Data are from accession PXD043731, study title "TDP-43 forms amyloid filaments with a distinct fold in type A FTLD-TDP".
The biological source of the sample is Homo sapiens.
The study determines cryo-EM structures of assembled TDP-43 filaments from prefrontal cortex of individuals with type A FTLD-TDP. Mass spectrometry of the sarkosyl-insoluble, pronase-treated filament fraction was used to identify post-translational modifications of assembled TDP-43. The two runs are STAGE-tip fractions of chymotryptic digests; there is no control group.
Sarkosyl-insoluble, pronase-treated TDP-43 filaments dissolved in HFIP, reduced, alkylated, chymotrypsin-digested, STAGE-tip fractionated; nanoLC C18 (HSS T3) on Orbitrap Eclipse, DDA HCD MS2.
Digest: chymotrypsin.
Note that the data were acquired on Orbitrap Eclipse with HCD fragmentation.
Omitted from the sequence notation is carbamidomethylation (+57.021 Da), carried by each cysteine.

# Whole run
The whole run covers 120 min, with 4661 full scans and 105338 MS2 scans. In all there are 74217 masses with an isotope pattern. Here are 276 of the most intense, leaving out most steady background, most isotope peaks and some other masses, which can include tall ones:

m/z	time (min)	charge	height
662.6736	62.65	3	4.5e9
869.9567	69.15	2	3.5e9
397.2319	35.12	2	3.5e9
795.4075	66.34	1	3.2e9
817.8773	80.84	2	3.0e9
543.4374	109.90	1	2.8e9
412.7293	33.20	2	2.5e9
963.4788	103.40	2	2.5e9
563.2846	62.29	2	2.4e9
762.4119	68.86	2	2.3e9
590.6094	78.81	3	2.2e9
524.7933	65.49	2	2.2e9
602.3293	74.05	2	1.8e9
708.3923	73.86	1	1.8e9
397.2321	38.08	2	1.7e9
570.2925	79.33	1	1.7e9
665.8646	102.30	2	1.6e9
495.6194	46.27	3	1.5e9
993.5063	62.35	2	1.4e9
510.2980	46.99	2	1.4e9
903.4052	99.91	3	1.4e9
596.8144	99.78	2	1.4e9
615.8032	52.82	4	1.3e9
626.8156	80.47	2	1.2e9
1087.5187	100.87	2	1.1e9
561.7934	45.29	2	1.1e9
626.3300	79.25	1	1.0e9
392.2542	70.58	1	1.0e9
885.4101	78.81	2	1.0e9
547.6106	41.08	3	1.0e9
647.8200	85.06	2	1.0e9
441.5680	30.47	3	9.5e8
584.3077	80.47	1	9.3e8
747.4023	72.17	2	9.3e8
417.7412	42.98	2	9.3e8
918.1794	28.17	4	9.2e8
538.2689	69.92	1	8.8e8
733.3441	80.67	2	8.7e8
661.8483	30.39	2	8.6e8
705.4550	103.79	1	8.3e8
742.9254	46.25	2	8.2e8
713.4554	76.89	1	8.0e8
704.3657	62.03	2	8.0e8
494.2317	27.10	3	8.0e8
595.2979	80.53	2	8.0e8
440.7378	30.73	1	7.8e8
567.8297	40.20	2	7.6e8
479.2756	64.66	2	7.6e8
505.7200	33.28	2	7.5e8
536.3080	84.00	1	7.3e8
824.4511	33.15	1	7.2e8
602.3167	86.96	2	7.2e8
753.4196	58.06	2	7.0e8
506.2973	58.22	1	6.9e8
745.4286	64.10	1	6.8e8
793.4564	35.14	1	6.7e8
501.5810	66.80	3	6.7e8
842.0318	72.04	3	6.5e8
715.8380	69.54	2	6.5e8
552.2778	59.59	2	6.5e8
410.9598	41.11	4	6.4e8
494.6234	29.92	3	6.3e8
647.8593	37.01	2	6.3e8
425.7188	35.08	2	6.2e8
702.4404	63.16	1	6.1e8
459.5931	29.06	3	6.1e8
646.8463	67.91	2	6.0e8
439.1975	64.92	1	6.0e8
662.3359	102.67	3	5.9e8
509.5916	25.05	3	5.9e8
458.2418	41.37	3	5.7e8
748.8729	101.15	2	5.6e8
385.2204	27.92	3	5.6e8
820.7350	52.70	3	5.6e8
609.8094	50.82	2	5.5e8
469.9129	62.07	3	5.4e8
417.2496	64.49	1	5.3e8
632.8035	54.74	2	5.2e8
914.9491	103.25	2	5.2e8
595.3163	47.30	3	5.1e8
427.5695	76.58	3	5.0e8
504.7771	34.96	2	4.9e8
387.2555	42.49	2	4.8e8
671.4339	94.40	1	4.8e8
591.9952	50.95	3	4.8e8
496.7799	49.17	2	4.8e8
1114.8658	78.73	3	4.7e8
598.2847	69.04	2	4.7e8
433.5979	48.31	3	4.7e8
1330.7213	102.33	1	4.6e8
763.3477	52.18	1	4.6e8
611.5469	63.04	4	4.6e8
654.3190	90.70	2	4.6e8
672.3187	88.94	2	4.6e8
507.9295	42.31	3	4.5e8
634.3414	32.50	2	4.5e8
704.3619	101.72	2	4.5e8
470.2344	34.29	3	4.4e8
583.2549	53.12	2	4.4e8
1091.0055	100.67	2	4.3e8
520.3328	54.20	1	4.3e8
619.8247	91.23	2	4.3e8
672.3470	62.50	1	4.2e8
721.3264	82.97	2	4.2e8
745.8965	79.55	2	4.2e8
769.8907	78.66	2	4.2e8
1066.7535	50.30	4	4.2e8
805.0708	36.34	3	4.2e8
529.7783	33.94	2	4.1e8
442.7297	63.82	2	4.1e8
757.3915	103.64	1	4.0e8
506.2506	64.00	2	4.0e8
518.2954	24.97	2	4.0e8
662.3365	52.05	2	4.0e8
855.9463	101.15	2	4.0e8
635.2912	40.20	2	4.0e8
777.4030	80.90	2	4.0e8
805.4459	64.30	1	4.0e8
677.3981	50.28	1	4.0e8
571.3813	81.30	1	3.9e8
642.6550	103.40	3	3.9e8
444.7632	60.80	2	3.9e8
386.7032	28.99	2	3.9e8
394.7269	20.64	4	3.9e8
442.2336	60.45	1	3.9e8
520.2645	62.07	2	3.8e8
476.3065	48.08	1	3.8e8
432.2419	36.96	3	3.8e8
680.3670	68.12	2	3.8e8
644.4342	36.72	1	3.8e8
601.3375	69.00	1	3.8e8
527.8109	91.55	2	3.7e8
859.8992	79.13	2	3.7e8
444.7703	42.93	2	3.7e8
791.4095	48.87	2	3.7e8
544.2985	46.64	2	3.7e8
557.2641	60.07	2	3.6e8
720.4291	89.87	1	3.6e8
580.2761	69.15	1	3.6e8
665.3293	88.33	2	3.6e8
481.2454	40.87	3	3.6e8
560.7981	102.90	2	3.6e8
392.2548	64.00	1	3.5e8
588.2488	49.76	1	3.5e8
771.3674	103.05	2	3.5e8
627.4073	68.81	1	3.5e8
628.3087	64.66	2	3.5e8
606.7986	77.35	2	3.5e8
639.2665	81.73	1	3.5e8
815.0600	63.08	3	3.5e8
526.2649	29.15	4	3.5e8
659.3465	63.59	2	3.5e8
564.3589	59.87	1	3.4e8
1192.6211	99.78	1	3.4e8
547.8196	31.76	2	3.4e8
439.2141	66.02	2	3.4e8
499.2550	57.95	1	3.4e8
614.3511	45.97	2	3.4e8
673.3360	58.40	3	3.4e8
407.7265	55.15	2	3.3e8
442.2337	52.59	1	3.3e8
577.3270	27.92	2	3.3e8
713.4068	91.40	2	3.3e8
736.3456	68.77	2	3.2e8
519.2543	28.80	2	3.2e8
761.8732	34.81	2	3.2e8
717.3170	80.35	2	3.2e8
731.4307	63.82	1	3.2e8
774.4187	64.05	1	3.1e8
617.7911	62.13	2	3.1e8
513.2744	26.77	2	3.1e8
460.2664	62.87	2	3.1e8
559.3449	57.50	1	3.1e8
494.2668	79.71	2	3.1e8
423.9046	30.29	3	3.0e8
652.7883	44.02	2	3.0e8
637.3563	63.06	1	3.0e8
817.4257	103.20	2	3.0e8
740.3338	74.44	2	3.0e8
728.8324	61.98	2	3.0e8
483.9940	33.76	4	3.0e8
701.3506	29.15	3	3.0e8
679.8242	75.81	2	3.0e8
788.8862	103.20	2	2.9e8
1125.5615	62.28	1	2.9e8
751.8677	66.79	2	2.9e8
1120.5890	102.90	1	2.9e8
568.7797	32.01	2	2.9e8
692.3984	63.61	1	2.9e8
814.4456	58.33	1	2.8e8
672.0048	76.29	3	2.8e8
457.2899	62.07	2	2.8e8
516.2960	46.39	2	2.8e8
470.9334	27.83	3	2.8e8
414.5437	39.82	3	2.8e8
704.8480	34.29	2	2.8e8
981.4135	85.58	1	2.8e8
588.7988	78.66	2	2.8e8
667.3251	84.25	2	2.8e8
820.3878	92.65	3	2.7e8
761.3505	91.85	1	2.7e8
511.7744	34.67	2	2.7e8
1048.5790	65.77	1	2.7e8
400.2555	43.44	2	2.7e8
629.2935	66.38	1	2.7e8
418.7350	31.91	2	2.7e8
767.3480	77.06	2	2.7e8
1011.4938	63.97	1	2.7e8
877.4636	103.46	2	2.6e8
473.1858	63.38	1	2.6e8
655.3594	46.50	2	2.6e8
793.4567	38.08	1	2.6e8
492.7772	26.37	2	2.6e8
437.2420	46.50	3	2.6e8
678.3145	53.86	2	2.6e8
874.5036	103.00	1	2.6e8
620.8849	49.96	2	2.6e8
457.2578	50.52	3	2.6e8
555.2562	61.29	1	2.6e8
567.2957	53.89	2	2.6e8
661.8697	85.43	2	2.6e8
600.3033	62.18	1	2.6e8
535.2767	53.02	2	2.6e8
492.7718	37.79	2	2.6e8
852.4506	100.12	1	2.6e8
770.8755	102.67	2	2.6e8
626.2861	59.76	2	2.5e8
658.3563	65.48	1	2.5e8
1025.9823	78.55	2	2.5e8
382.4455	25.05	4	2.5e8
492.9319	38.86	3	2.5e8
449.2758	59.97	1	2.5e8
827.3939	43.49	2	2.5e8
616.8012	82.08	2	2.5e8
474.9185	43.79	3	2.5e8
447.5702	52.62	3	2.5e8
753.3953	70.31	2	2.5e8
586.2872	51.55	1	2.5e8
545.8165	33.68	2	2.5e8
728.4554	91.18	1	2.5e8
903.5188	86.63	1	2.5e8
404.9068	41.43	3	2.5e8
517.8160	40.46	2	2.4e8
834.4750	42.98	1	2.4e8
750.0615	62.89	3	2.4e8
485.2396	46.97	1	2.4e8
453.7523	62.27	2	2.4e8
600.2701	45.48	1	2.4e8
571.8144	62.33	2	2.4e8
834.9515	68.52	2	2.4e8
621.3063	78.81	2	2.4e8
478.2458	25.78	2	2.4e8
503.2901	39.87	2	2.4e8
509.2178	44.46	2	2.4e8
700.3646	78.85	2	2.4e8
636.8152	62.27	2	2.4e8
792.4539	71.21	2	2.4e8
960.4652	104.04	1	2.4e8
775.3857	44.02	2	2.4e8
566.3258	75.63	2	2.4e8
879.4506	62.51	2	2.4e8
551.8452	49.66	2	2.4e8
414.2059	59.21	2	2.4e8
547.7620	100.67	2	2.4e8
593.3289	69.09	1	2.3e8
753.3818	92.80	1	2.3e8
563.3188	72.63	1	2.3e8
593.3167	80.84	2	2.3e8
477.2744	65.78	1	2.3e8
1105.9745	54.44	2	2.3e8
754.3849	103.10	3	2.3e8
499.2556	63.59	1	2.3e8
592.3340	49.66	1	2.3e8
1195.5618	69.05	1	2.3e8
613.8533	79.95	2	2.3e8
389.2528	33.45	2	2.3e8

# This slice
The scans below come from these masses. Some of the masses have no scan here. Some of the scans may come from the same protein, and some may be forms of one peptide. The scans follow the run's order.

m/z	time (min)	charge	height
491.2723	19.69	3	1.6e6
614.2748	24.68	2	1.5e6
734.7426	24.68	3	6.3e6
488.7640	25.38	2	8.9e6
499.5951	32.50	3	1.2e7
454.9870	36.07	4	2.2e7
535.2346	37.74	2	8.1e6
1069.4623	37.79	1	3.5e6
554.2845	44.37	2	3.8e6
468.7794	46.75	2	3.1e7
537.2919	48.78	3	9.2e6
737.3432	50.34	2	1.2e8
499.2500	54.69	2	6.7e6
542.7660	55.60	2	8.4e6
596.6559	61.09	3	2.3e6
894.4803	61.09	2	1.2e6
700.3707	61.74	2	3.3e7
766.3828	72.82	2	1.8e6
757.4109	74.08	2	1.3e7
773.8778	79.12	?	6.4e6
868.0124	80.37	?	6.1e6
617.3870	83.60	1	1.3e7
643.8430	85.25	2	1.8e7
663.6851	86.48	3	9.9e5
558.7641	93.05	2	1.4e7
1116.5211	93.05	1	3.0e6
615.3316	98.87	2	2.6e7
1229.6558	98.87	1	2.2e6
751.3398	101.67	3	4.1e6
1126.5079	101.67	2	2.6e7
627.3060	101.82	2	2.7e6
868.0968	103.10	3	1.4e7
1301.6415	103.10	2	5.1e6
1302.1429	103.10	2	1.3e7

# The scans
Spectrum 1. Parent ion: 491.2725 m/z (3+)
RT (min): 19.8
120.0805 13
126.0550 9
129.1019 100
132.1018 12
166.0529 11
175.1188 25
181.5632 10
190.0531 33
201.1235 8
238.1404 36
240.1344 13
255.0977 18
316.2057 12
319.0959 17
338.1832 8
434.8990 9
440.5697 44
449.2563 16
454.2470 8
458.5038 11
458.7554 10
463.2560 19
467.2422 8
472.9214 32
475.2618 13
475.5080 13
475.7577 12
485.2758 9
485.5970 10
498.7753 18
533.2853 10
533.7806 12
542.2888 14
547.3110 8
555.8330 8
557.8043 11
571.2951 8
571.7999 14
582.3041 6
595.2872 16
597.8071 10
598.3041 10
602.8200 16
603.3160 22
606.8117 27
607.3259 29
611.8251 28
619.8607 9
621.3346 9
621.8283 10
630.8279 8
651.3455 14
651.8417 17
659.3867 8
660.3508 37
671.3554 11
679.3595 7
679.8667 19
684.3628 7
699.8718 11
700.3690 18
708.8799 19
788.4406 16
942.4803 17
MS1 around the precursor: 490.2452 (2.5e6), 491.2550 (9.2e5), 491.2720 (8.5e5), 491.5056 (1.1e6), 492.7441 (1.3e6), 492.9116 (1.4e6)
Peptide candidates:
  KRQFVEHASEKL (confidence 99%)
Marked peaks: imm. F (120.0805), y1 (132.1018), b7-H2O++ (454.2470), b7++ (463.2560), precursor-H2O+++ (485.2758), precursor-NH3+++ (485.5970), b8++ (498.7753), b9-H2O++ (533.2853), b9-NH3++ (533.7806), b9++ (542.2888), y5 (547.3110), b10-H2O++ (597.8071), b10-NH3++ (598.3041), b10++ (606.8117), b5 (659.3867), y6 (684.3628), b6 (788.4406)

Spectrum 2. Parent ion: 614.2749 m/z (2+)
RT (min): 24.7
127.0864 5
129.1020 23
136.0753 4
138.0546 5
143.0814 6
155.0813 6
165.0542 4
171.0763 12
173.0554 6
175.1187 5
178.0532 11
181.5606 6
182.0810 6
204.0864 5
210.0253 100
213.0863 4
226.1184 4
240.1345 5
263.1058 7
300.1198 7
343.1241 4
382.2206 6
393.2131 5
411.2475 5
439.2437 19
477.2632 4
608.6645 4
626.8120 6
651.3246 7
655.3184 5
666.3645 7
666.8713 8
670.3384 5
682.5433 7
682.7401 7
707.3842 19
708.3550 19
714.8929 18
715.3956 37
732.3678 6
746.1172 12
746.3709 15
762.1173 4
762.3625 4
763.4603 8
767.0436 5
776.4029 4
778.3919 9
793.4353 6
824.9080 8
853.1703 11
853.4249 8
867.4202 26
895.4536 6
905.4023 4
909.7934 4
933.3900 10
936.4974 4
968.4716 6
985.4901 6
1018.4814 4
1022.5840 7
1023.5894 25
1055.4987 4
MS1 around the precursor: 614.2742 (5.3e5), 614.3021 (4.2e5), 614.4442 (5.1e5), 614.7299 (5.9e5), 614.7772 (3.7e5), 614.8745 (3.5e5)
Peptide candidates:
  GDSTCGQRAIY (confidence 90%)
Marked peaks: imm. Y (136.0753), b2 (173.0554), y1 (182.0810), b4-H2O (343.1241), y6 (707.3842), y7 (867.4202), b9 (933.3900), y8 (968.4716), y9 (1055.4987)

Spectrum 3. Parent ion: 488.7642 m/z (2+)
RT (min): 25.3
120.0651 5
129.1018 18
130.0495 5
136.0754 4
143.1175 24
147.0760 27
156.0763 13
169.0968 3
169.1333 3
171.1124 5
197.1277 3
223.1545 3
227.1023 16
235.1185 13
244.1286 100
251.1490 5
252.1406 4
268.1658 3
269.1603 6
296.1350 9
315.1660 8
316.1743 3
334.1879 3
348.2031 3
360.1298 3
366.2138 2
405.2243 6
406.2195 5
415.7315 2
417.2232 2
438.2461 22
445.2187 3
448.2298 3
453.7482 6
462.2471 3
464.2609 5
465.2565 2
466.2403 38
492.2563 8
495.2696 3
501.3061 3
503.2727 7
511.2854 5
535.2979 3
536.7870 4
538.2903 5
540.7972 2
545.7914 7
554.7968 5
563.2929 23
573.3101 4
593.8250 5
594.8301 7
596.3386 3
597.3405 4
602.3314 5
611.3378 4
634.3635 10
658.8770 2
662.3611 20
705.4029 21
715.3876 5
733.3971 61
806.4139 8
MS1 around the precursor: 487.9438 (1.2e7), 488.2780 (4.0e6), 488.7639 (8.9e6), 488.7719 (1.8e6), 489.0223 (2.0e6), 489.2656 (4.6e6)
Peptide candidates:
  GLSAHPVAPQ (confidence 99%)
Marked peaks: y1-NH3 (130.0495), a2 (143.1175), y1 (147.0760), internal AP (169.0968), internal PV-CO (169.1333), b2 (171.1124), internal PV (197.1277), y2-NH3 (227.1023), internal HP (235.1185), y2 (244.1286), internal PVA (268.1658), internal SAH (296.1350), y3 (315.1660), internal HPV (334.1879), internal AHPV (405.2243), b9++ (415.7315), a5 (438.2461), b5-H2O (448.2298), b5 (466.2403), y5 (511.2854), a6 (535.2979), b6 (563.2929), a7 (634.3635), b7 (662.3611), a8 (705.4029), b8-H2O (715.3876), b8 (733.3971), y8 (806.4139)

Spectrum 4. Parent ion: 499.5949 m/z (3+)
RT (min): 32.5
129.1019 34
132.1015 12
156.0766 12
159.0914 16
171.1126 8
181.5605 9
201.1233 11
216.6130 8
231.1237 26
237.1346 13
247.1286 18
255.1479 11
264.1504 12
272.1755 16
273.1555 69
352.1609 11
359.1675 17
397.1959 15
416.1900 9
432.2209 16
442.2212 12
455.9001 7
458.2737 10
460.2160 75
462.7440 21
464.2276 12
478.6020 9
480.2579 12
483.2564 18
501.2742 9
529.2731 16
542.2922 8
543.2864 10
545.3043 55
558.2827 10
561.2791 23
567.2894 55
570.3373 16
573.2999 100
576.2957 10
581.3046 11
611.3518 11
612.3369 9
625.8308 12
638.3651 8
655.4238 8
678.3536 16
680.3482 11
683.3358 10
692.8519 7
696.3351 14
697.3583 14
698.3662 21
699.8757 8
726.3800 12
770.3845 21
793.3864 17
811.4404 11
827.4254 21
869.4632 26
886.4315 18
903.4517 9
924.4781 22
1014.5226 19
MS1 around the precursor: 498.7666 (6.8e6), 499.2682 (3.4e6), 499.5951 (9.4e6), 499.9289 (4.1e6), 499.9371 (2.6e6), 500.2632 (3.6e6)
Peptide candidates:
  SDRTIPTDKHVDL (confidence 99%)
Marked peaks: y1 (132.1015), y2 (247.1286), internal HVD (352.1609), b3 (359.1675), a4 (432.2209), b4 (460.2160), y8++ (462.7440), internal DKHV (480.2579), y4 (483.2564), a5 (545.3043), b10-H2O++ (567.2894), b5 (573.2999), b10++ (576.2957), y5 (611.3518), b11++ (625.8308), internal PTDKHV (678.3536), b12++ (683.3358), y6 (726.3800), y7 (827.4254), b8 (886.4315), y8 (924.4781), b9 (1014.5226)

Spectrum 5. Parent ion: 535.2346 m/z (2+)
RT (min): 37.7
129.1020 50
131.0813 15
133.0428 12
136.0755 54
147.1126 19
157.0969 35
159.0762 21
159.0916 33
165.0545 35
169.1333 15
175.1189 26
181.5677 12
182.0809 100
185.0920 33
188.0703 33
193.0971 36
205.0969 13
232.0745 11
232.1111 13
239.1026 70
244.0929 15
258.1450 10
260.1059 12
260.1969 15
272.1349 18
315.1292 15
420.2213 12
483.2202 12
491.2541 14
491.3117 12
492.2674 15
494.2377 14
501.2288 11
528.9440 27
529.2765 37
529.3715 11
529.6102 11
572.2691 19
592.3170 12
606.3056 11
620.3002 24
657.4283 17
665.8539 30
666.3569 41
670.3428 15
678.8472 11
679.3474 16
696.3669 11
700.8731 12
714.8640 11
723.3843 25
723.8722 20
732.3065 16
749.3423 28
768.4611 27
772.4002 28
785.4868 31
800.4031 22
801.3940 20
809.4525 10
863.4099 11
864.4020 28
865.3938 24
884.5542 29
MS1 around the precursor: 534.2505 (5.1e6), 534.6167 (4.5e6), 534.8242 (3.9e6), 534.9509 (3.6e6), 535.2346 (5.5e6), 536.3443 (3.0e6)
Peptide candidates:
  SAVDQACVGY (confidence 99%)
Marked peaks: a2 (131.0813), imm. C(cam) (133.0428), imm. Y (136.0755), b2 (159.0762), y1 (182.0809), y2 (239.1026), b3 (258.1450), internal DQA (315.1292), b5-H2O (483.2202), b5 (501.2288), b6 (572.2691)

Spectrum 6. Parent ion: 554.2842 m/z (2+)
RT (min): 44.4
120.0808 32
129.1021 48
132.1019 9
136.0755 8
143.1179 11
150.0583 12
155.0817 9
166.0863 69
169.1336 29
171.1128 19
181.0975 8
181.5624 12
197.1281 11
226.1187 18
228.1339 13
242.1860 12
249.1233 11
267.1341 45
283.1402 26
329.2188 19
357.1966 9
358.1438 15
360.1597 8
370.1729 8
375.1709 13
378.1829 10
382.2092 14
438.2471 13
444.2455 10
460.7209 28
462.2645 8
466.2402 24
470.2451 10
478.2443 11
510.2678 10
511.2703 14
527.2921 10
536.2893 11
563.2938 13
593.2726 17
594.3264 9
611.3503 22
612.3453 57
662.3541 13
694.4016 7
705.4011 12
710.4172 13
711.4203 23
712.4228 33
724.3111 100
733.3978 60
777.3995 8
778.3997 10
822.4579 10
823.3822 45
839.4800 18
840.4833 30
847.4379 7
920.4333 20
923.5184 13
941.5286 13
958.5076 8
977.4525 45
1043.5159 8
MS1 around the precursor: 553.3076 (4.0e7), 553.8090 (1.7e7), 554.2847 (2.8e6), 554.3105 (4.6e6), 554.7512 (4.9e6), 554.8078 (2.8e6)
Compared with scan 3, the neutral mass is about 131.04 Da heavier. Recurring here: scan 3's b2, b5, b6 and b8. Moved by the same mass: scan 3's y2 to 375.1709 (y3 here).
Peptide candidates:
  GLSAHPVAPQM (confidence 99%)
Marked peaks: a2 (143.1179), y1 (150.0583), b2 (171.1128), y3-NH3 (358.1438), y3 (375.1709), a5 (438.2471), y9-NH3++ (460.7209), b5 (466.2402), b6 (563.2938), a8 (705.4011), b8 (733.3978), y9-NH3 (920.4333), b10 (958.5076)

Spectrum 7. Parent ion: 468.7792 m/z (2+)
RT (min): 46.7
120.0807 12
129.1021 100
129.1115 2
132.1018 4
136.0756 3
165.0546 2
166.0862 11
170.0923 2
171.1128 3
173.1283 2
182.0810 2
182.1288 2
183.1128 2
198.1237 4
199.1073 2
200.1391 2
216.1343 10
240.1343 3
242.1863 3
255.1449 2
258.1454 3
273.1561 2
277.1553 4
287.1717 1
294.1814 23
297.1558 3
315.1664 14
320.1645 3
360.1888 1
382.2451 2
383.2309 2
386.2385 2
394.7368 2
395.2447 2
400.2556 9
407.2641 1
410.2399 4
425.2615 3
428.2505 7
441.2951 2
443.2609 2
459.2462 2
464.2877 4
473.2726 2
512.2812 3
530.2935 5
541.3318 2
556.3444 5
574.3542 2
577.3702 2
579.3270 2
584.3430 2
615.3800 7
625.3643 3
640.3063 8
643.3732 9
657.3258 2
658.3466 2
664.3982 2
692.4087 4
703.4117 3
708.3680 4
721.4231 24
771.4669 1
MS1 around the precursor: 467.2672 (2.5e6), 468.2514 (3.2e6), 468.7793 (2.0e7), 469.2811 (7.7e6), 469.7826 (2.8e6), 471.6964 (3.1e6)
Peptide candidates:
  SKGSLGIKF (confidence 99%)
Marked peaks: imm. F (120.0807), y1 (166.0862), b2-H2O (198.1237), b2-NH3 (199.1073), b2 (216.1343), internal GSL-H2O (240.1343), b3-H2O (255.1449), internal GSL (258.1454), b3 (273.1561), y2-NH3 (277.1553), y2 (294.1814), internal GSLG (315.1664), b4 (360.1888), b8++ (386.2385), y3 (407.2641), y8++ (425.2615), y4 (464.2877), b5 (473.2726), b6-H2O (512.2812), b6 (530.2935), y5 (577.3702), a7 (615.3800), b7-H2O (625.3643), b7 (643.3732), y6 (664.3982), y7-H2O (703.4117), y7 (721.4231), b8 (771.4669)

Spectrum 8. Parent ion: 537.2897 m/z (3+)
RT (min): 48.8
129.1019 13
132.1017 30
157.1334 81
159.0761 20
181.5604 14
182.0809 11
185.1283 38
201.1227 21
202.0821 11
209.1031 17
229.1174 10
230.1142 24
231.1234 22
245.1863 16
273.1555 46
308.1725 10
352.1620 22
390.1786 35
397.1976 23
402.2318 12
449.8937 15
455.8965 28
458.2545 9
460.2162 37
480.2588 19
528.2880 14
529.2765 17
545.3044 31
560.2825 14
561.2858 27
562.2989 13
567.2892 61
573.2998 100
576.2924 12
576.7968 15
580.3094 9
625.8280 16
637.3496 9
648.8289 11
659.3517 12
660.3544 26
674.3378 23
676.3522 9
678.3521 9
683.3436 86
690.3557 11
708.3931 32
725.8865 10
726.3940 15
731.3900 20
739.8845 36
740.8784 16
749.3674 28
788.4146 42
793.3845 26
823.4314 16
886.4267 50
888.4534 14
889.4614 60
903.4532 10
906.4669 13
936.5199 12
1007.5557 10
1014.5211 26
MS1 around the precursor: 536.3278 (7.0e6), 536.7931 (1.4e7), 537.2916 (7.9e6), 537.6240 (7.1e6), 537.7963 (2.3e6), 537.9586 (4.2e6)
Relative to scan 4, the neutral mass is about 113.08 Da heavier. The peaks in common include scan 4's b4, b5, b8, b9, b10++, b11++, b12++ and y1.
Peptide candidates:
  SDRTIPTDKHVDLL (confidence 99%)
Marked peaks: y1 (132.1017), y2 (245.1863), internal HVD (352.1620), b4 (460.2162), internal DKHV (480.2588), a5 (545.3044), b10-H2O++ (567.2892), b5 (573.2998), b10++ (576.2924), b10++ isotope (576.7968), b11++ (625.8280), b12-H2O++ (674.3378), b12++ (683.3436), b13++ (739.8845), b8 (886.4267), b9 (1014.5211)

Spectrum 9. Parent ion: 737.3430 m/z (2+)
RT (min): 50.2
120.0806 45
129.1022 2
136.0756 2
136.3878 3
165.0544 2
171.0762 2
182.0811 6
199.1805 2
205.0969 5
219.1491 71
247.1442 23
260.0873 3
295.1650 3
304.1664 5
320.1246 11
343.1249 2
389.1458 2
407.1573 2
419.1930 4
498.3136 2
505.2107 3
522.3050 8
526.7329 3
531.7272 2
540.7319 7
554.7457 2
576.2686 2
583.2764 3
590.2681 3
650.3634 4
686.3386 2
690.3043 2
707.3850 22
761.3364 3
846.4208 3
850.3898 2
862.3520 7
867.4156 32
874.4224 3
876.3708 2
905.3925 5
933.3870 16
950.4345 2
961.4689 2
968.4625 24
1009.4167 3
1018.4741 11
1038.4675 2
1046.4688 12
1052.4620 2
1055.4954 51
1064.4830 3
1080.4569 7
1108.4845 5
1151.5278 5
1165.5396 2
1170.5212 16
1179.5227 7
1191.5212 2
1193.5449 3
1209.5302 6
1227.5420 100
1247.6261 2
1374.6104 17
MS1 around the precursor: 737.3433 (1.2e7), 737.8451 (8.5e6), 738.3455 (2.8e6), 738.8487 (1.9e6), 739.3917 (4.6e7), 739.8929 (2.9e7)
Relative to scan 2, the neutral mass is about 246.14 Da heavier. Shared peaks include that scan's y1, y6, y7, y8 and y9. Moved by the same mass: scan 2's b2 to 419.1930 (b4 here), b9 to 1179.5227 (b11 here).
Peptide candidates:
  VFGDSTCGQRAIY (confidence 99%)
Marked peaks: imm. F (120.0806), imm. Y (136.0756), y1 (182.0811), internal FG (205.0969), a2 (219.1491), b2 (247.1442), internal GDS (260.0873), y2 (295.1650), b3 (304.1664), internal FGD (320.1246), internal FGDS (407.1573), b4 (419.1930), y4 (522.3050), b10++ (554.7457), b11++ (590.2681), y5 (650.3634), y6 (707.3850), y7-NH3 (850.3898), y7 (867.4156), y8 (968.4625), y9-NH3 (1038.4675), y9 (1055.4954), b10 (1108.4845), a11 (1151.5278), y10 (1170.5212), b11 (1179.5227), y11-H2O (1209.5302), y11 (1227.5420), y12 (1374.6104)

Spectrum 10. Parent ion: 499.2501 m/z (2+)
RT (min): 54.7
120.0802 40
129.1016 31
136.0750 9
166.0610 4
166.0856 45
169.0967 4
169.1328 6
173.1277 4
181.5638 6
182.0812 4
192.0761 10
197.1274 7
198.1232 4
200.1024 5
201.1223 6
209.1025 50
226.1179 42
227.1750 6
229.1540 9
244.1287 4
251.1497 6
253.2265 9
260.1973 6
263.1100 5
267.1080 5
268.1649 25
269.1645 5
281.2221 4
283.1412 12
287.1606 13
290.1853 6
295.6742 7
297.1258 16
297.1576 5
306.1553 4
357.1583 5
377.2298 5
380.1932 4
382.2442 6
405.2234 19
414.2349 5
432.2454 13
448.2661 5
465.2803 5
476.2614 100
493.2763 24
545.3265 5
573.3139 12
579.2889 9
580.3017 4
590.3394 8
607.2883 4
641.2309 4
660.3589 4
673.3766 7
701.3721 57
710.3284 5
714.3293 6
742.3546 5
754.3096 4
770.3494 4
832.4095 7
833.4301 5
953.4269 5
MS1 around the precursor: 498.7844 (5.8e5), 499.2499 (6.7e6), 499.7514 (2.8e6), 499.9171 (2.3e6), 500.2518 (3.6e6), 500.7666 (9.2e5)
Peptide candidates:
  AHPVAPQMF (confidence 99%)
Marked peaks: imm. F (120.0802), y1 (166.0856), internal AP (169.0967), internal PV-CO (169.1328), internal PV (197.1274), internal PQ-CO (198.1232), b2 (209.1025), internal PQ (226.1179), internal PVA (268.1649), b6++ (287.1606), y2 (297.1258), internal APQ (297.1576), b3 (306.1553), internal PQM (357.1583), a4 (377.2298), b4 (405.2234), a5 (448.2661), b5 (476.2614), internal PVAPQ (493.2763), b6 (573.3139), a7 (673.3766), b7 (701.3721), b8 (832.4095)

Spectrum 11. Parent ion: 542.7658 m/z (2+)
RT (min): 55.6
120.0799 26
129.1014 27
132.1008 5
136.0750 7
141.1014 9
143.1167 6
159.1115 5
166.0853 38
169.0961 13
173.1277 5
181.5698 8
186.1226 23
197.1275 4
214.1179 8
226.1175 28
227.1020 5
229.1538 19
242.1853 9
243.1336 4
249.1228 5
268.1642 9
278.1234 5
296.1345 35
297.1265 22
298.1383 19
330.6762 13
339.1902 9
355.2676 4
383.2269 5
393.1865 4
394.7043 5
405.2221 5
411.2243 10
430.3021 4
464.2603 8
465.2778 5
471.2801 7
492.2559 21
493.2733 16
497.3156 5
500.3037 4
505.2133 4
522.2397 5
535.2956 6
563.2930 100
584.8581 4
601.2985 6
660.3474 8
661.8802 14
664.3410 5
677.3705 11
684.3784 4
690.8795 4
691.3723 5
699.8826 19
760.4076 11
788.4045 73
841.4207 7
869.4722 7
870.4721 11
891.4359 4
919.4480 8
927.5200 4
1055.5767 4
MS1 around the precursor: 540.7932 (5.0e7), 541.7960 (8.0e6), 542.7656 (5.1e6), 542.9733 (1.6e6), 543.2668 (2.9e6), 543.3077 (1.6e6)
Against scan 10, this peptide measures about 87.03 Da heavier. Shared peaks include scan 10's y1 and y2. Shifted by that mass: that scan's b2 to 296.1345 (b3 here), b3 to 393.1865 (b4 here), b4 to 492.2559 (b5 here), b5 to 563.2930 (b6 here), b6 to 660.3474 (b7 here).
Peptide candidates:
  SAHPVAPQMF (confidence 99%)
Marked peaks: imm. F (120.0799), internal AP-CO (141.1014), y1 (166.0853), internal AP (169.0961), internal PV (197.1275), internal PQ (226.1175), internal PVA (268.1642), b3-H2O (278.1234), b3 (296.1345), y2 (297.1265), b7++ (330.6762), b4 (393.1865), b8++ (394.7043), internal AHPV (405.2221), a5 (464.2603), b5 (492.2559), internal PVAPQ (493.2733), y4-NH3 (505.2133), y4 (522.2397), a6 (535.2956), b6 (563.2930), b7 (660.3474), a8 (760.4076), b8 (788.4045), b9 (919.4480)

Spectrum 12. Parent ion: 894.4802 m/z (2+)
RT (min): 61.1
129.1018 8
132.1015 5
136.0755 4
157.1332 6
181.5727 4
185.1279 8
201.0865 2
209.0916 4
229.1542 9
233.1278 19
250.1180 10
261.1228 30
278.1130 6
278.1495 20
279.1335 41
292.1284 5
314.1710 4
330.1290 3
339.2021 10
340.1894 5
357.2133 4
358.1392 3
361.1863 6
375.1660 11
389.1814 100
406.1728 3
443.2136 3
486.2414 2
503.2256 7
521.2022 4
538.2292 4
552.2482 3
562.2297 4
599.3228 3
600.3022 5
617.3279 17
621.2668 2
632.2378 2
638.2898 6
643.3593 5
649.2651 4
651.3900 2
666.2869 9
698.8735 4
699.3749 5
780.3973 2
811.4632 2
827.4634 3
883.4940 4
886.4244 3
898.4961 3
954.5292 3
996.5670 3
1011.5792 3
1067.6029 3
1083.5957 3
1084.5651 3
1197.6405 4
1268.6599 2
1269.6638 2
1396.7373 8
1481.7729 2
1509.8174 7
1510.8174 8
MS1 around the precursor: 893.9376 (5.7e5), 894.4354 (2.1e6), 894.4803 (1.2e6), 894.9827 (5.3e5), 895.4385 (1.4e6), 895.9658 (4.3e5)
Peptide candidates:
  LAEEAGKKALADAQIPY (confidence 99%)
Marked peaks: imm. Y (136.0755), a2 (157.1332), b2 (185.1279), y2-H2O (261.1228), y2 (279.1335), b3 (314.1710), internal AEE (330.1290), internal QIP (339.2021), b4 (443.2136), b12++ (599.3228), b14++ (698.8735), b7 (699.3749), b8 (827.4634), b9 (898.4961), b10 (1011.5792), b12 (1197.6405), b13 (1268.6599), b13 isotope (1269.6638), b14 (1396.7373), b15 (1509.8174), b15 isotope (1510.8174)

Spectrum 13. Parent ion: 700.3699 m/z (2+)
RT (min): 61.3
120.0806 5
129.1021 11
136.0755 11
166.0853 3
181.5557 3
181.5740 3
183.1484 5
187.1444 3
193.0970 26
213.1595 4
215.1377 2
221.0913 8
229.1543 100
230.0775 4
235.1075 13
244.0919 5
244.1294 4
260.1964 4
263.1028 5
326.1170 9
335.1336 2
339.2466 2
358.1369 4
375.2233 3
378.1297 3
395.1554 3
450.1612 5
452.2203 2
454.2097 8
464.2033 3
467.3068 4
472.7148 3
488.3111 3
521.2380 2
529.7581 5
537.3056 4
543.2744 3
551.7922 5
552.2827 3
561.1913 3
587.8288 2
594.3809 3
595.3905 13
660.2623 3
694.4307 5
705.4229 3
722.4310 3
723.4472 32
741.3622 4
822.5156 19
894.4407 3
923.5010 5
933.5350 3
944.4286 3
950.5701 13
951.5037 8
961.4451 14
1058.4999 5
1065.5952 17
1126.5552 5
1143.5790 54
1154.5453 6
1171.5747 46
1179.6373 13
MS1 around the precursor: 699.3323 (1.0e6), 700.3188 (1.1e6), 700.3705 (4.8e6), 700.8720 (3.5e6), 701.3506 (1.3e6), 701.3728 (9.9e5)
Peptide candidates:
  GYNDQVQRPIPL (confidence 99%)
Marked peaks: imm. Y (136.0755), a2 (193.0970), b2 (221.0913), y2 (229.1543), internal ND (230.0775), internal DQ (244.0919), b3 (335.1336), internal NDQ (358.1369), b4 (450.1612), b8-NH3++ (472.7148), b9-NH3++ (521.2380), b9++ (529.7581), b5-NH3 (561.1913), y5 (595.3905), b6-NH3 (660.2623), y6 (723.4472), y7 (822.5156), y8-NH3 (933.5350), b8-NH3 (944.4286), y8 (950.5701), b8 (961.4451), b9 (1058.4999), y9 (1065.5952), a10 (1143.5790), b10-NH3 (1154.5453), b10 (1171.5747), y10 (1179.6373)

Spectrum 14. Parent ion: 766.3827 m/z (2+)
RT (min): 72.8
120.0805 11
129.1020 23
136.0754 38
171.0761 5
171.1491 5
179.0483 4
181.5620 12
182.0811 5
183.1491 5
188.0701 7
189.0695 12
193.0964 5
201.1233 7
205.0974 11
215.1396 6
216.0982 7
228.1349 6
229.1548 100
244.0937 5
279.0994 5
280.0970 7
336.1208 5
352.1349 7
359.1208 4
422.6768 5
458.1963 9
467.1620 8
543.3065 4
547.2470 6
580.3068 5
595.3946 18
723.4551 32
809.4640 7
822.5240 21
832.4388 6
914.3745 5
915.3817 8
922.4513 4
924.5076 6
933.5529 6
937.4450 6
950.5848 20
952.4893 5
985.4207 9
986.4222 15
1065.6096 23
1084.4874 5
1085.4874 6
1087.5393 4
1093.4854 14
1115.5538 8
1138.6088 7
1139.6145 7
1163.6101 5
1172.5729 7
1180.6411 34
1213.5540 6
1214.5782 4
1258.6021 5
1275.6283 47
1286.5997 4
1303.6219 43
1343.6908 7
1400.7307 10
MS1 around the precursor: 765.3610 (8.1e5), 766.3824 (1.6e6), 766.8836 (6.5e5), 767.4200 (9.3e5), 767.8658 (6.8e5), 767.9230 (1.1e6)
Compared with scan 13, the neutral mass is about 132.03 Da heavier. Recurring here: scan 13's y2, y5, y6, y7, y8 and y9. Moved by the same mass: that scan's b3 to 467.1620 (b4 here), b8 to 1093.4854 (b9 here), b10 to 1303.6219 (b11 here).
Peptide candidates:
  MGYN[+0.9840]DQVQRPIPL (confidence 99%)
Marked peaks: imm. Y (136.0754), b2 (189.0695), internal DQ-CO (216.0982), internal QV (228.1349), y2 (229.1548), internal DQ (244.0937), internal YN[+0.9840] (279.0994), internal GYN[+0.9840] (336.1208), b3 (352.1349), internal N[+0.9840]DQ (359.1208), b4 (467.1620), b9++ (547.2470), y5 (595.3946), y6 (723.4551), y7 (822.5240), y8-NH3 (933.5529), y8 (950.5848), y9 (1065.6096), b9 (1093.4854), y10-NH3 (1163.6101), y10 (1180.6411), a11 (1275.6283), b11-NH3 (1286.5997), b11 (1303.6219), y11 (1343.6908), y12 (1400.7307)

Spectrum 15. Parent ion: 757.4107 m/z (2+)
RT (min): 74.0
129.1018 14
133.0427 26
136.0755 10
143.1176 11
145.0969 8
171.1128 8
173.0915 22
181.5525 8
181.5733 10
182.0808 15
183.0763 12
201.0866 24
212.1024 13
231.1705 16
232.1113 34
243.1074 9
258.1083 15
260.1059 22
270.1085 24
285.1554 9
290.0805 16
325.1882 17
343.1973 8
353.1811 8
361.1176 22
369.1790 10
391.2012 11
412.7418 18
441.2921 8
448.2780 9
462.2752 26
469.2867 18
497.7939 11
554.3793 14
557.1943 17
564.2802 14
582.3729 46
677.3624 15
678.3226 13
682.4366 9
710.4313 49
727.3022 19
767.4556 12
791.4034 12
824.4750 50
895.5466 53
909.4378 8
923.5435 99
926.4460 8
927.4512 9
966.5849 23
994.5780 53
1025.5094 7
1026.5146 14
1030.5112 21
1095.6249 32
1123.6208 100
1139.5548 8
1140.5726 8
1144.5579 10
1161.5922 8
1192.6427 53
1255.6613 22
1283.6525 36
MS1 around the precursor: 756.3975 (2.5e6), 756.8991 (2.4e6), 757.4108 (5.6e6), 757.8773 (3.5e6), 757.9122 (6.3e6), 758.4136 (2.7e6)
Peptide candidates:
  ARQLIQGGVAECVL (confidence 99%)
Marked peaks: imm. C(cam) (133.0427), internal VA-CO (143.1176), internal VA (171.1128), internal AE-CO (173.0915), internal AE-H2O (183.0763), internal AE (201.0866), y2 (231.1705), internal CV-CO (232.1113), internal QGG (243.1074), internal CV (260.1059), internal GGVA (285.1554), internal EC (290.0805), internal AEC (361.1176), y3 (391.2012), b8++ (412.7418), a4 (441.2921), b9++ (462.2752), b4 (469.2867), b10++ (497.7939), a5 (554.3793), b5 (582.3729), a6 (682.4366), b6 (710.4313), b7 (767.4556), b8 (824.4750), a9 (895.5466), b9 (923.5435), a10 (966.5849), b10 (994.5780), a11 (1095.6249), b11 (1123.6208), a12 (1255.6613), b12 (1283.6525)

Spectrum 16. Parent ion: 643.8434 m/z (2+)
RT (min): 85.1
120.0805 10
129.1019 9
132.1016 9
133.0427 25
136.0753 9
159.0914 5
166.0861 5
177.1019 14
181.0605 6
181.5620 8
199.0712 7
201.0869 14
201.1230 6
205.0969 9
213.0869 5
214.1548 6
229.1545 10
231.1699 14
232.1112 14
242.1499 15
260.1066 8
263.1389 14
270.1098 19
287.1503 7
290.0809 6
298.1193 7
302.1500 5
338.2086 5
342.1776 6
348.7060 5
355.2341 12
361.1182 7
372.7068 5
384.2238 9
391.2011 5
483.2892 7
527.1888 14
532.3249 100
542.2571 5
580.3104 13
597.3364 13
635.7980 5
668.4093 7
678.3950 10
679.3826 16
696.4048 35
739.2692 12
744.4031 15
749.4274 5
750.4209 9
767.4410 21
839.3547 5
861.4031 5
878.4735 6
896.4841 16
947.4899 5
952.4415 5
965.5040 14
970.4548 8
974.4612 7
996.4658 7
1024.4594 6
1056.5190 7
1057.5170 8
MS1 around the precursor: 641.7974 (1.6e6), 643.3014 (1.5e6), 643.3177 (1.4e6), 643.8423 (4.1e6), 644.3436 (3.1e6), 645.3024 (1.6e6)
Against scan 15, the neutral mass is about 227.13 Da lighter. The peaks in common include that scan's y2 and y3. Shifted by that mass: that scan's b4 to 242.1499 (b2 here), b5 to 355.2341 (b3 here), b6 to 483.2892 (b4 here), b8 to 597.3364 (b6 here), b9 to 696.4048 (b7 here).
Peptide candidates:
  QLIQGGVAECVL (confidence 99%)
Marked peaks: y1 (132.1016), imm. C(cam) (133.0427), a2 (214.1548), y2 (231.1699), b2 (242.1499), b3-NH3 (338.2086), internal QGGV (342.1776), b3 (355.2341), internal AEC (361.1182), y3 (391.2011), b4 (483.2892), b6-NH3 (580.3104), b6 (597.3364), a7 (668.4093), b7-H2O (678.3950), b7-NH3 (679.3826), b7 (696.4048), b8-H2O (749.4274), b8-NH3 (750.4209), b8 (767.4410), b9-H2O (878.4735), b9 (896.4841), b10 (1056.5190), b10 isotope (1057.5170)

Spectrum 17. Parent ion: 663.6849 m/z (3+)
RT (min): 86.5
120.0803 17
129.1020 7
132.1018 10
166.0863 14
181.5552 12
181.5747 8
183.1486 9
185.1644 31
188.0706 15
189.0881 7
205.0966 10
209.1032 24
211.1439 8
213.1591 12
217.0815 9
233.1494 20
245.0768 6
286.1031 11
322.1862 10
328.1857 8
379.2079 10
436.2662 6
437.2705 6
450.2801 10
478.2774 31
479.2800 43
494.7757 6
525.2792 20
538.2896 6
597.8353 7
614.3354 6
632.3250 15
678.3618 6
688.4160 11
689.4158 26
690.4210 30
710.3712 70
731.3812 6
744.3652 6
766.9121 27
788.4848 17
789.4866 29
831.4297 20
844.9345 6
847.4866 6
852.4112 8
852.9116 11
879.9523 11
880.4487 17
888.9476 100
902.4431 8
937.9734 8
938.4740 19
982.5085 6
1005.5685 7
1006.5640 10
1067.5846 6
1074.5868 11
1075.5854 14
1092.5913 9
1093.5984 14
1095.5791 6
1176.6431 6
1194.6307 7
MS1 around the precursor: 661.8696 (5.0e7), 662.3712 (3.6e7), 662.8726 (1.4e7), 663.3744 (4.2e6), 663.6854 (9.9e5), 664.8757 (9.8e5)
Peptide candidates:
  LVDELGVVDRSQAGDRIF (confidence 99%)
Marked peaks: imm. F (120.0803), y1 (166.0863), a2 (185.1644), b2 (213.1591), internal DE-CO (217.0815), internal DE (245.0768), b3 (328.1857), y9++ (525.2792), y11++ (632.3250), y6 (678.3618), y13++ (710.3712), y14++ (766.9121), y15++ (831.4297), y16-H2O++ (879.9523), y16-H2O++ isotope (880.4487), y16++ (888.9476), y17++ (938.4740)

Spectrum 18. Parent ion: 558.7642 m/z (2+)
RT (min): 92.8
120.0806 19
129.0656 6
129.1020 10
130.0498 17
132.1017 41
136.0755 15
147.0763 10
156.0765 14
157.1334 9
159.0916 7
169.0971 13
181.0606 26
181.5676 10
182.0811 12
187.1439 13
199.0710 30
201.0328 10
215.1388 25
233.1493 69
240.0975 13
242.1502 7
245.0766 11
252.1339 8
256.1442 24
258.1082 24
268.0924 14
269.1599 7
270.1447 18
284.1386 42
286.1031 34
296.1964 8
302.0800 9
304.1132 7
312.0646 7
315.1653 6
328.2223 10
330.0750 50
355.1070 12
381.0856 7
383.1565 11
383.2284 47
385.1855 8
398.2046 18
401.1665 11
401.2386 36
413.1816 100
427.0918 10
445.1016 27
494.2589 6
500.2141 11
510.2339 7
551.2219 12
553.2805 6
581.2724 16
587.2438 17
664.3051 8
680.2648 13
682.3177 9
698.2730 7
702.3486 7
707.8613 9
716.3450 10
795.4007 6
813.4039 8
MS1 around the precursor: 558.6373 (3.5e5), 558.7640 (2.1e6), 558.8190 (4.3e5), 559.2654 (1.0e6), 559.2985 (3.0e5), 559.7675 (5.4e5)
Peptide candidates:
  [+42.0106]-SSSPWEPATL (confidence 99%)
Marked peaks: b1 (130.0498), y1 (132.1017), imm. W (159.0916), b2-H2O (199.0710), y2-H2O (215.1388), y2 (233.1493), internal PAT-H2O (252.1339), internal PAT (270.1447), b3-H2O (286.1031), b3 (304.1132), b4-H2O (383.1565), y4-H2O (383.2284), b4 (401.1665), y4 (401.2386), internal PWE (413.1816), internal SPWE (500.2141), internal PWEP (510.2339), internal PWEPA (581.2724), b5 (587.2438), internal PWEPAT (682.3177), b6-H2O (698.2730), y7-H2O (795.4007)

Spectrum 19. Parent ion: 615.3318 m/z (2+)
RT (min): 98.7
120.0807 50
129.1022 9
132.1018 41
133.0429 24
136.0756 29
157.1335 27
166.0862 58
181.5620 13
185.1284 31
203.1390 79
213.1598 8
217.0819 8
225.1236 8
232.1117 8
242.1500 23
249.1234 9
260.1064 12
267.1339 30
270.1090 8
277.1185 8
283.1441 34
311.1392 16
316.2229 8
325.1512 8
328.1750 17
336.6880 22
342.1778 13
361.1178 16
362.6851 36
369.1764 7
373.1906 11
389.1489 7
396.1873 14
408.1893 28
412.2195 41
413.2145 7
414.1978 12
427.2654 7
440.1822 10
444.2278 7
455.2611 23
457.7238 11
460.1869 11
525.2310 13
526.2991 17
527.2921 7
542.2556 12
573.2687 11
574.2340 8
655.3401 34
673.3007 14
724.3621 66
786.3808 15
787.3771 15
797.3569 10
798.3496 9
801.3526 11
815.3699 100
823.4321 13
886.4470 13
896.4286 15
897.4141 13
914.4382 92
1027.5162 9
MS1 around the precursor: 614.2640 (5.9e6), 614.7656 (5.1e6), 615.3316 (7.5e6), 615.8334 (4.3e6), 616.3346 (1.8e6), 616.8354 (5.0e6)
Peptide candidates:
  IQGGVAECVLAL (confidence 99%)
Marked peaks: y1 (132.1018), imm. C(cam) (133.0429), y2-H2O (185.1284), y2 (203.1390), b2-NH3 (225.1236), b2 (242.1500), y3 (316.2229), internal QGGV (342.1778), internal AEC (361.1178), internal CVL (373.1906), internal ECV (389.1489), a5 (427.2654), internal CVLA (444.2278), b5 (455.2611), internal VAEC (460.1869), b6 (526.2991), b7 (655.3401), a8 (787.3771), b8-H2O (797.3569), b8-NH3 (798.3496), b8 (815.3699), a9 (886.4470), b9-H2O (896.4286), b9-NH3 (897.4141), b9 (914.4382), b10 (1027.5162)

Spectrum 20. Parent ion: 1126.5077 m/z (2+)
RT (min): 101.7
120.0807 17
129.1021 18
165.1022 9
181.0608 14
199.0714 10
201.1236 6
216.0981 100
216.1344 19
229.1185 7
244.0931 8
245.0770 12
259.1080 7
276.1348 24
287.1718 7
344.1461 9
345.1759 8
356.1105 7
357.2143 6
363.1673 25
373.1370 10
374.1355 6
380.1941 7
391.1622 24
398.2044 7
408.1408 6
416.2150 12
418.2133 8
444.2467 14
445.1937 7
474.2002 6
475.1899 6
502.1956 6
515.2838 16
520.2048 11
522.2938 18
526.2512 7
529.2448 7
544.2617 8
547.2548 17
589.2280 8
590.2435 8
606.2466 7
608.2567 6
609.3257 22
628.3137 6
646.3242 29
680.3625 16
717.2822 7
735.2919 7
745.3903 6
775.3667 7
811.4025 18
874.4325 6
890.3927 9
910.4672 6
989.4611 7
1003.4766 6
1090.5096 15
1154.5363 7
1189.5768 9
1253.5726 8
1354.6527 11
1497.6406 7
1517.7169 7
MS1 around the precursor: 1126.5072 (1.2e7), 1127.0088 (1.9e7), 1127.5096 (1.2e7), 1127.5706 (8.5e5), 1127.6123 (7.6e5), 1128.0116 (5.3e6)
Peptide candidates:
  SQFQDEYSLDEVMASKEVF (confidence 99%)
Marked peaks: imm. F (120.0807), b2-NH3 (199.0714), b2 (216.0981), internal ASK (287.1718), internal DEV (344.1461), internal SKE (345.1759), internal KEV (357.2143), b3 (363.1673), internal QDE (373.1370), internal FQD (391.1622), internal DEY (408.1408), internal ASKE (416.2150), internal MASK (418.2133), internal SKEV (444.2467), internal SLDE (445.1937), b4-NH3 (474.2002), internal FQDE (520.2048), y4 (522.2938), b5-NH3 (589.2280), b5 (606.2466), y5 (609.3257), y6 (680.3625), b6-H2O (717.2822), b6 (735.2919), y7 (811.4025), y8 (910.4672), y10 (1154.5363), y12 (1354.6527), y13 (1517.7169)

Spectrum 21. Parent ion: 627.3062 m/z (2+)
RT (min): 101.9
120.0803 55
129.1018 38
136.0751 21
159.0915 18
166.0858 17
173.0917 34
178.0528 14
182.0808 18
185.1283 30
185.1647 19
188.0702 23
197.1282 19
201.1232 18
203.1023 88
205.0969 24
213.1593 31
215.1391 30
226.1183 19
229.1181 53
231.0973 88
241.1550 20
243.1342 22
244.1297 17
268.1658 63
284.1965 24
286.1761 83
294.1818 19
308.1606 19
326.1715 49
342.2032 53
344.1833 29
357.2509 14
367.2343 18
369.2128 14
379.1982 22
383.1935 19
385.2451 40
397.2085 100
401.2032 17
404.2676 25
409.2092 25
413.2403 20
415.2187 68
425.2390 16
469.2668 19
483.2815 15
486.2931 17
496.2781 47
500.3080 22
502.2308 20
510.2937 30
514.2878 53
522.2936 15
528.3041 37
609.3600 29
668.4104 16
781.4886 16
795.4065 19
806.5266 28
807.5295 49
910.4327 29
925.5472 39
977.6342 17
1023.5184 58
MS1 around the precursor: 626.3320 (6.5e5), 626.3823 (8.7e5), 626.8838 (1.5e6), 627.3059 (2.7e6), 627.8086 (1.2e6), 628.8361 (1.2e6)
Peptide candidates:
  TELDSWIDKF (confidence 99%)
Marked peaks: imm. F (120.0803), imm. W (159.0915), y1 (166.0858), a2 (203.1023), b2 (231.0973), y2 (294.1818), b3-H2O (326.1715), b3 (344.1833), y3 (409.2092), internal LDSW (502.2308), y4 (522.2936), y6 (795.4065), y7 (910.4327), y8 (1023.5184)

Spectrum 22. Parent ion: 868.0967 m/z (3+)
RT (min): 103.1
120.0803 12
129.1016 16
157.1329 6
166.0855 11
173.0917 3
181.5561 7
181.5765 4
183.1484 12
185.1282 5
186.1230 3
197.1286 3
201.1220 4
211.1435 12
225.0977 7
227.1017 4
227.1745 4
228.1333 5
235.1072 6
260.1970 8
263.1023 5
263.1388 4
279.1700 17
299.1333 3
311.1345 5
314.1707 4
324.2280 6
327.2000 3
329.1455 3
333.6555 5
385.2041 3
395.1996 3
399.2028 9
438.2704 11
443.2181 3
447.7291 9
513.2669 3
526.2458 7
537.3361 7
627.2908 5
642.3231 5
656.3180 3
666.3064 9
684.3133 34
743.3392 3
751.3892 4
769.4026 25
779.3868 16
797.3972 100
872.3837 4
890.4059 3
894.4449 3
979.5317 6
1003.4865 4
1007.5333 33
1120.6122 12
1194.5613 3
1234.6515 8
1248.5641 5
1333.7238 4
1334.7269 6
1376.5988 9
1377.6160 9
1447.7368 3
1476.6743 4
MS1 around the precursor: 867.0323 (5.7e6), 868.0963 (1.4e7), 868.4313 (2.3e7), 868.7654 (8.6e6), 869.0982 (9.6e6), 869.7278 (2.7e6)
Peptide candidates:
  HSLGMTGIPIINVNNNCATGSTALF (confidence 99%)
Marked peaks: imm. F (120.0803), internal AL-CO (157.1329), y1 (166.0855), internal AT (173.0917), internal IP-CO (183.1484), internal AL (185.1282), internal SL (201.1220), internal IP (211.1435), b2 (225.0977), internal II (227.1745), internal IN (228.1333), y2 (279.1700), internal IPI (324.2280), internal INV (327.2000), b7-H2O++ (333.6555), b4 (395.1996), b8++ (399.2028), internal PIIN (438.2704), b9++ (447.7291), b5 (526.2458), internal PIINV (537.3361), b6 (627.2908), a7 (656.3180), b7-H2O (666.3064), b7 (684.3133), a8 (769.4026), b8-H2O (779.3868), b8 (797.3972), b9 (894.4449), a10 (979.5317), b10 (1007.5333), b11 (1120.6122), b12 (1234.6515), b13 (1333.7238), b13 isotope (1334.7269)

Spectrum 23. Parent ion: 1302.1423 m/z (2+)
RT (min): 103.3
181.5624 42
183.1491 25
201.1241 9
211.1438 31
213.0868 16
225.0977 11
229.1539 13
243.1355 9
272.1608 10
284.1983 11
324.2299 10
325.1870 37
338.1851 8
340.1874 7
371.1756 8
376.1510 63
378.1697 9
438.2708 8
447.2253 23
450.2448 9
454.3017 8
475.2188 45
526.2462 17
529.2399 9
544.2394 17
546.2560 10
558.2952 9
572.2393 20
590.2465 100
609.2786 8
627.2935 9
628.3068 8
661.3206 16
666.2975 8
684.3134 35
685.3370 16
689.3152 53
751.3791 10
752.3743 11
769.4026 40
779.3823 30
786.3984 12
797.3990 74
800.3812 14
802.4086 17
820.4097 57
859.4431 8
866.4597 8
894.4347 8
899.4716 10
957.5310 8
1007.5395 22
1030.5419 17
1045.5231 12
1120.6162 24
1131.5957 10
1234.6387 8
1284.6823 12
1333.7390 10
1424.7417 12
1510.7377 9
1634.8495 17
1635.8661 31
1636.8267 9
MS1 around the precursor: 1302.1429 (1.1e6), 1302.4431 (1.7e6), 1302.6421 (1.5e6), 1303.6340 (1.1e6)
Peptide candidates:
  HSLGMTGIPIINVNNNCATGSTALF at M+1 (confidence 90%)
Marked peaks: b2 (225.0977), internal TGI (272.1608), internal IPI (324.2299), b3 (338.1851), internal PIIN (438.2708), b5 (526.2462), b6-H2O (609.2786), b6 (627.2935), b7-H2O (666.2975), b7 (684.3134), a8 (769.4026), b8-H2O (779.3823), b8 (797.3990), a9 (866.4597), b9 (894.4347), b10 (1007.5395), b11 (1120.6162), b12 (1234.6387), b13 (1333.7390)

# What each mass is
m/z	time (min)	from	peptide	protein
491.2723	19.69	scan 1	KRQFVEHASEKL	MFN2
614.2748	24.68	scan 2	GDSTCGQRAIY	SCP2
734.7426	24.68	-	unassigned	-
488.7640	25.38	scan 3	GLSAHPVAPQ	SCP2
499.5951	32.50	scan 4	SDRTIPTDKHVDL	SCP2
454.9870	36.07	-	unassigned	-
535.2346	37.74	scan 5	SAVDQACVGY	SCP2
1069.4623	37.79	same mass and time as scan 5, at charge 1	SAVDQACVGY	SCP2
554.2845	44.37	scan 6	GLSAHPVAPQM	SCP2
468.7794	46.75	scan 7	SKGSLGIKF	SCP2
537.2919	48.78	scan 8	SDRTIPTDKHVDLL	SCP2
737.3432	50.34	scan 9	VFGDSTCGQRAIY	SCP2
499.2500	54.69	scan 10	AHPVAPQMF	SCP2
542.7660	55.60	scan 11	SAHPVAPQMF	SCP2
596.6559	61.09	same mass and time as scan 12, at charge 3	LAEEAGKKALADAQIPY	SCP2
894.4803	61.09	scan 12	LAEEAGKKALADAQIPY	SCP2
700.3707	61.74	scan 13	GYNDQVQRPIPL	MFN2
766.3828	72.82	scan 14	MGYN[+0.9840]DQVQRPIPL	MFN2
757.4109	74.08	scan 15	ARQLIQGGVAECVL	SCP2
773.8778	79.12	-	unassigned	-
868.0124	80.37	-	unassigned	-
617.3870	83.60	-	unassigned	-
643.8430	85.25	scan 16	QLIQGGVAECVL	SCP2
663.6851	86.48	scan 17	LVDELGVVDRSQAGDRIF	MFN2
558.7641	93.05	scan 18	[+42.0106]-SSSPWEPATL	SCP2
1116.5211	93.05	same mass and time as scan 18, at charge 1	[+42.0106]-SSSPWEPATL	SCP2
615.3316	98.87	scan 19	IQGGVAECVLAL	SCP2
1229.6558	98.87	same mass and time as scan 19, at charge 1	IQGGVAECVLAL	SCP2
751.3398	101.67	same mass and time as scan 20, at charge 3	SQFQDEYSLDEVMASKEVF	SCP2
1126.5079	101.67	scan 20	SQFQDEYSLDEVMASKEVF	SCP2
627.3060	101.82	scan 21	TELDSWIDKF	MFN2 (or a close relative)
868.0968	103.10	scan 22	HSLGMTGIPIINVNNNCATGSTALF	SCP2
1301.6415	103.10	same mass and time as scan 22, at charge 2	HSLGMTGIPIINVNNNCATGSTALF	SCP2
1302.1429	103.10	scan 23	HSLGMTGIPIINVNNNCATGSTALF at M+1	SCP2

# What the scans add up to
- Scans 1, 13, 14, 17 and 21: 5 peptides of Mitofusin-2 (MFN2, O95140). These scans cover residues 207-216, 285-302, 567-579 and 662-673 of its 757 residues. 1 of the peptides could also come from a close relative.
- Scans 2, 3, 4, 5, 6, 7, 8, 9, 10, 11, 12, 15, 16, 18, 19, 20, 22 and 23: 17 peptides of Sterol carrier protein 2 (SCP2, P22307). These scans cover residues 2-11, 38-102, 104-119, 125-147, 152-163 and 198-216 of its 547 residues.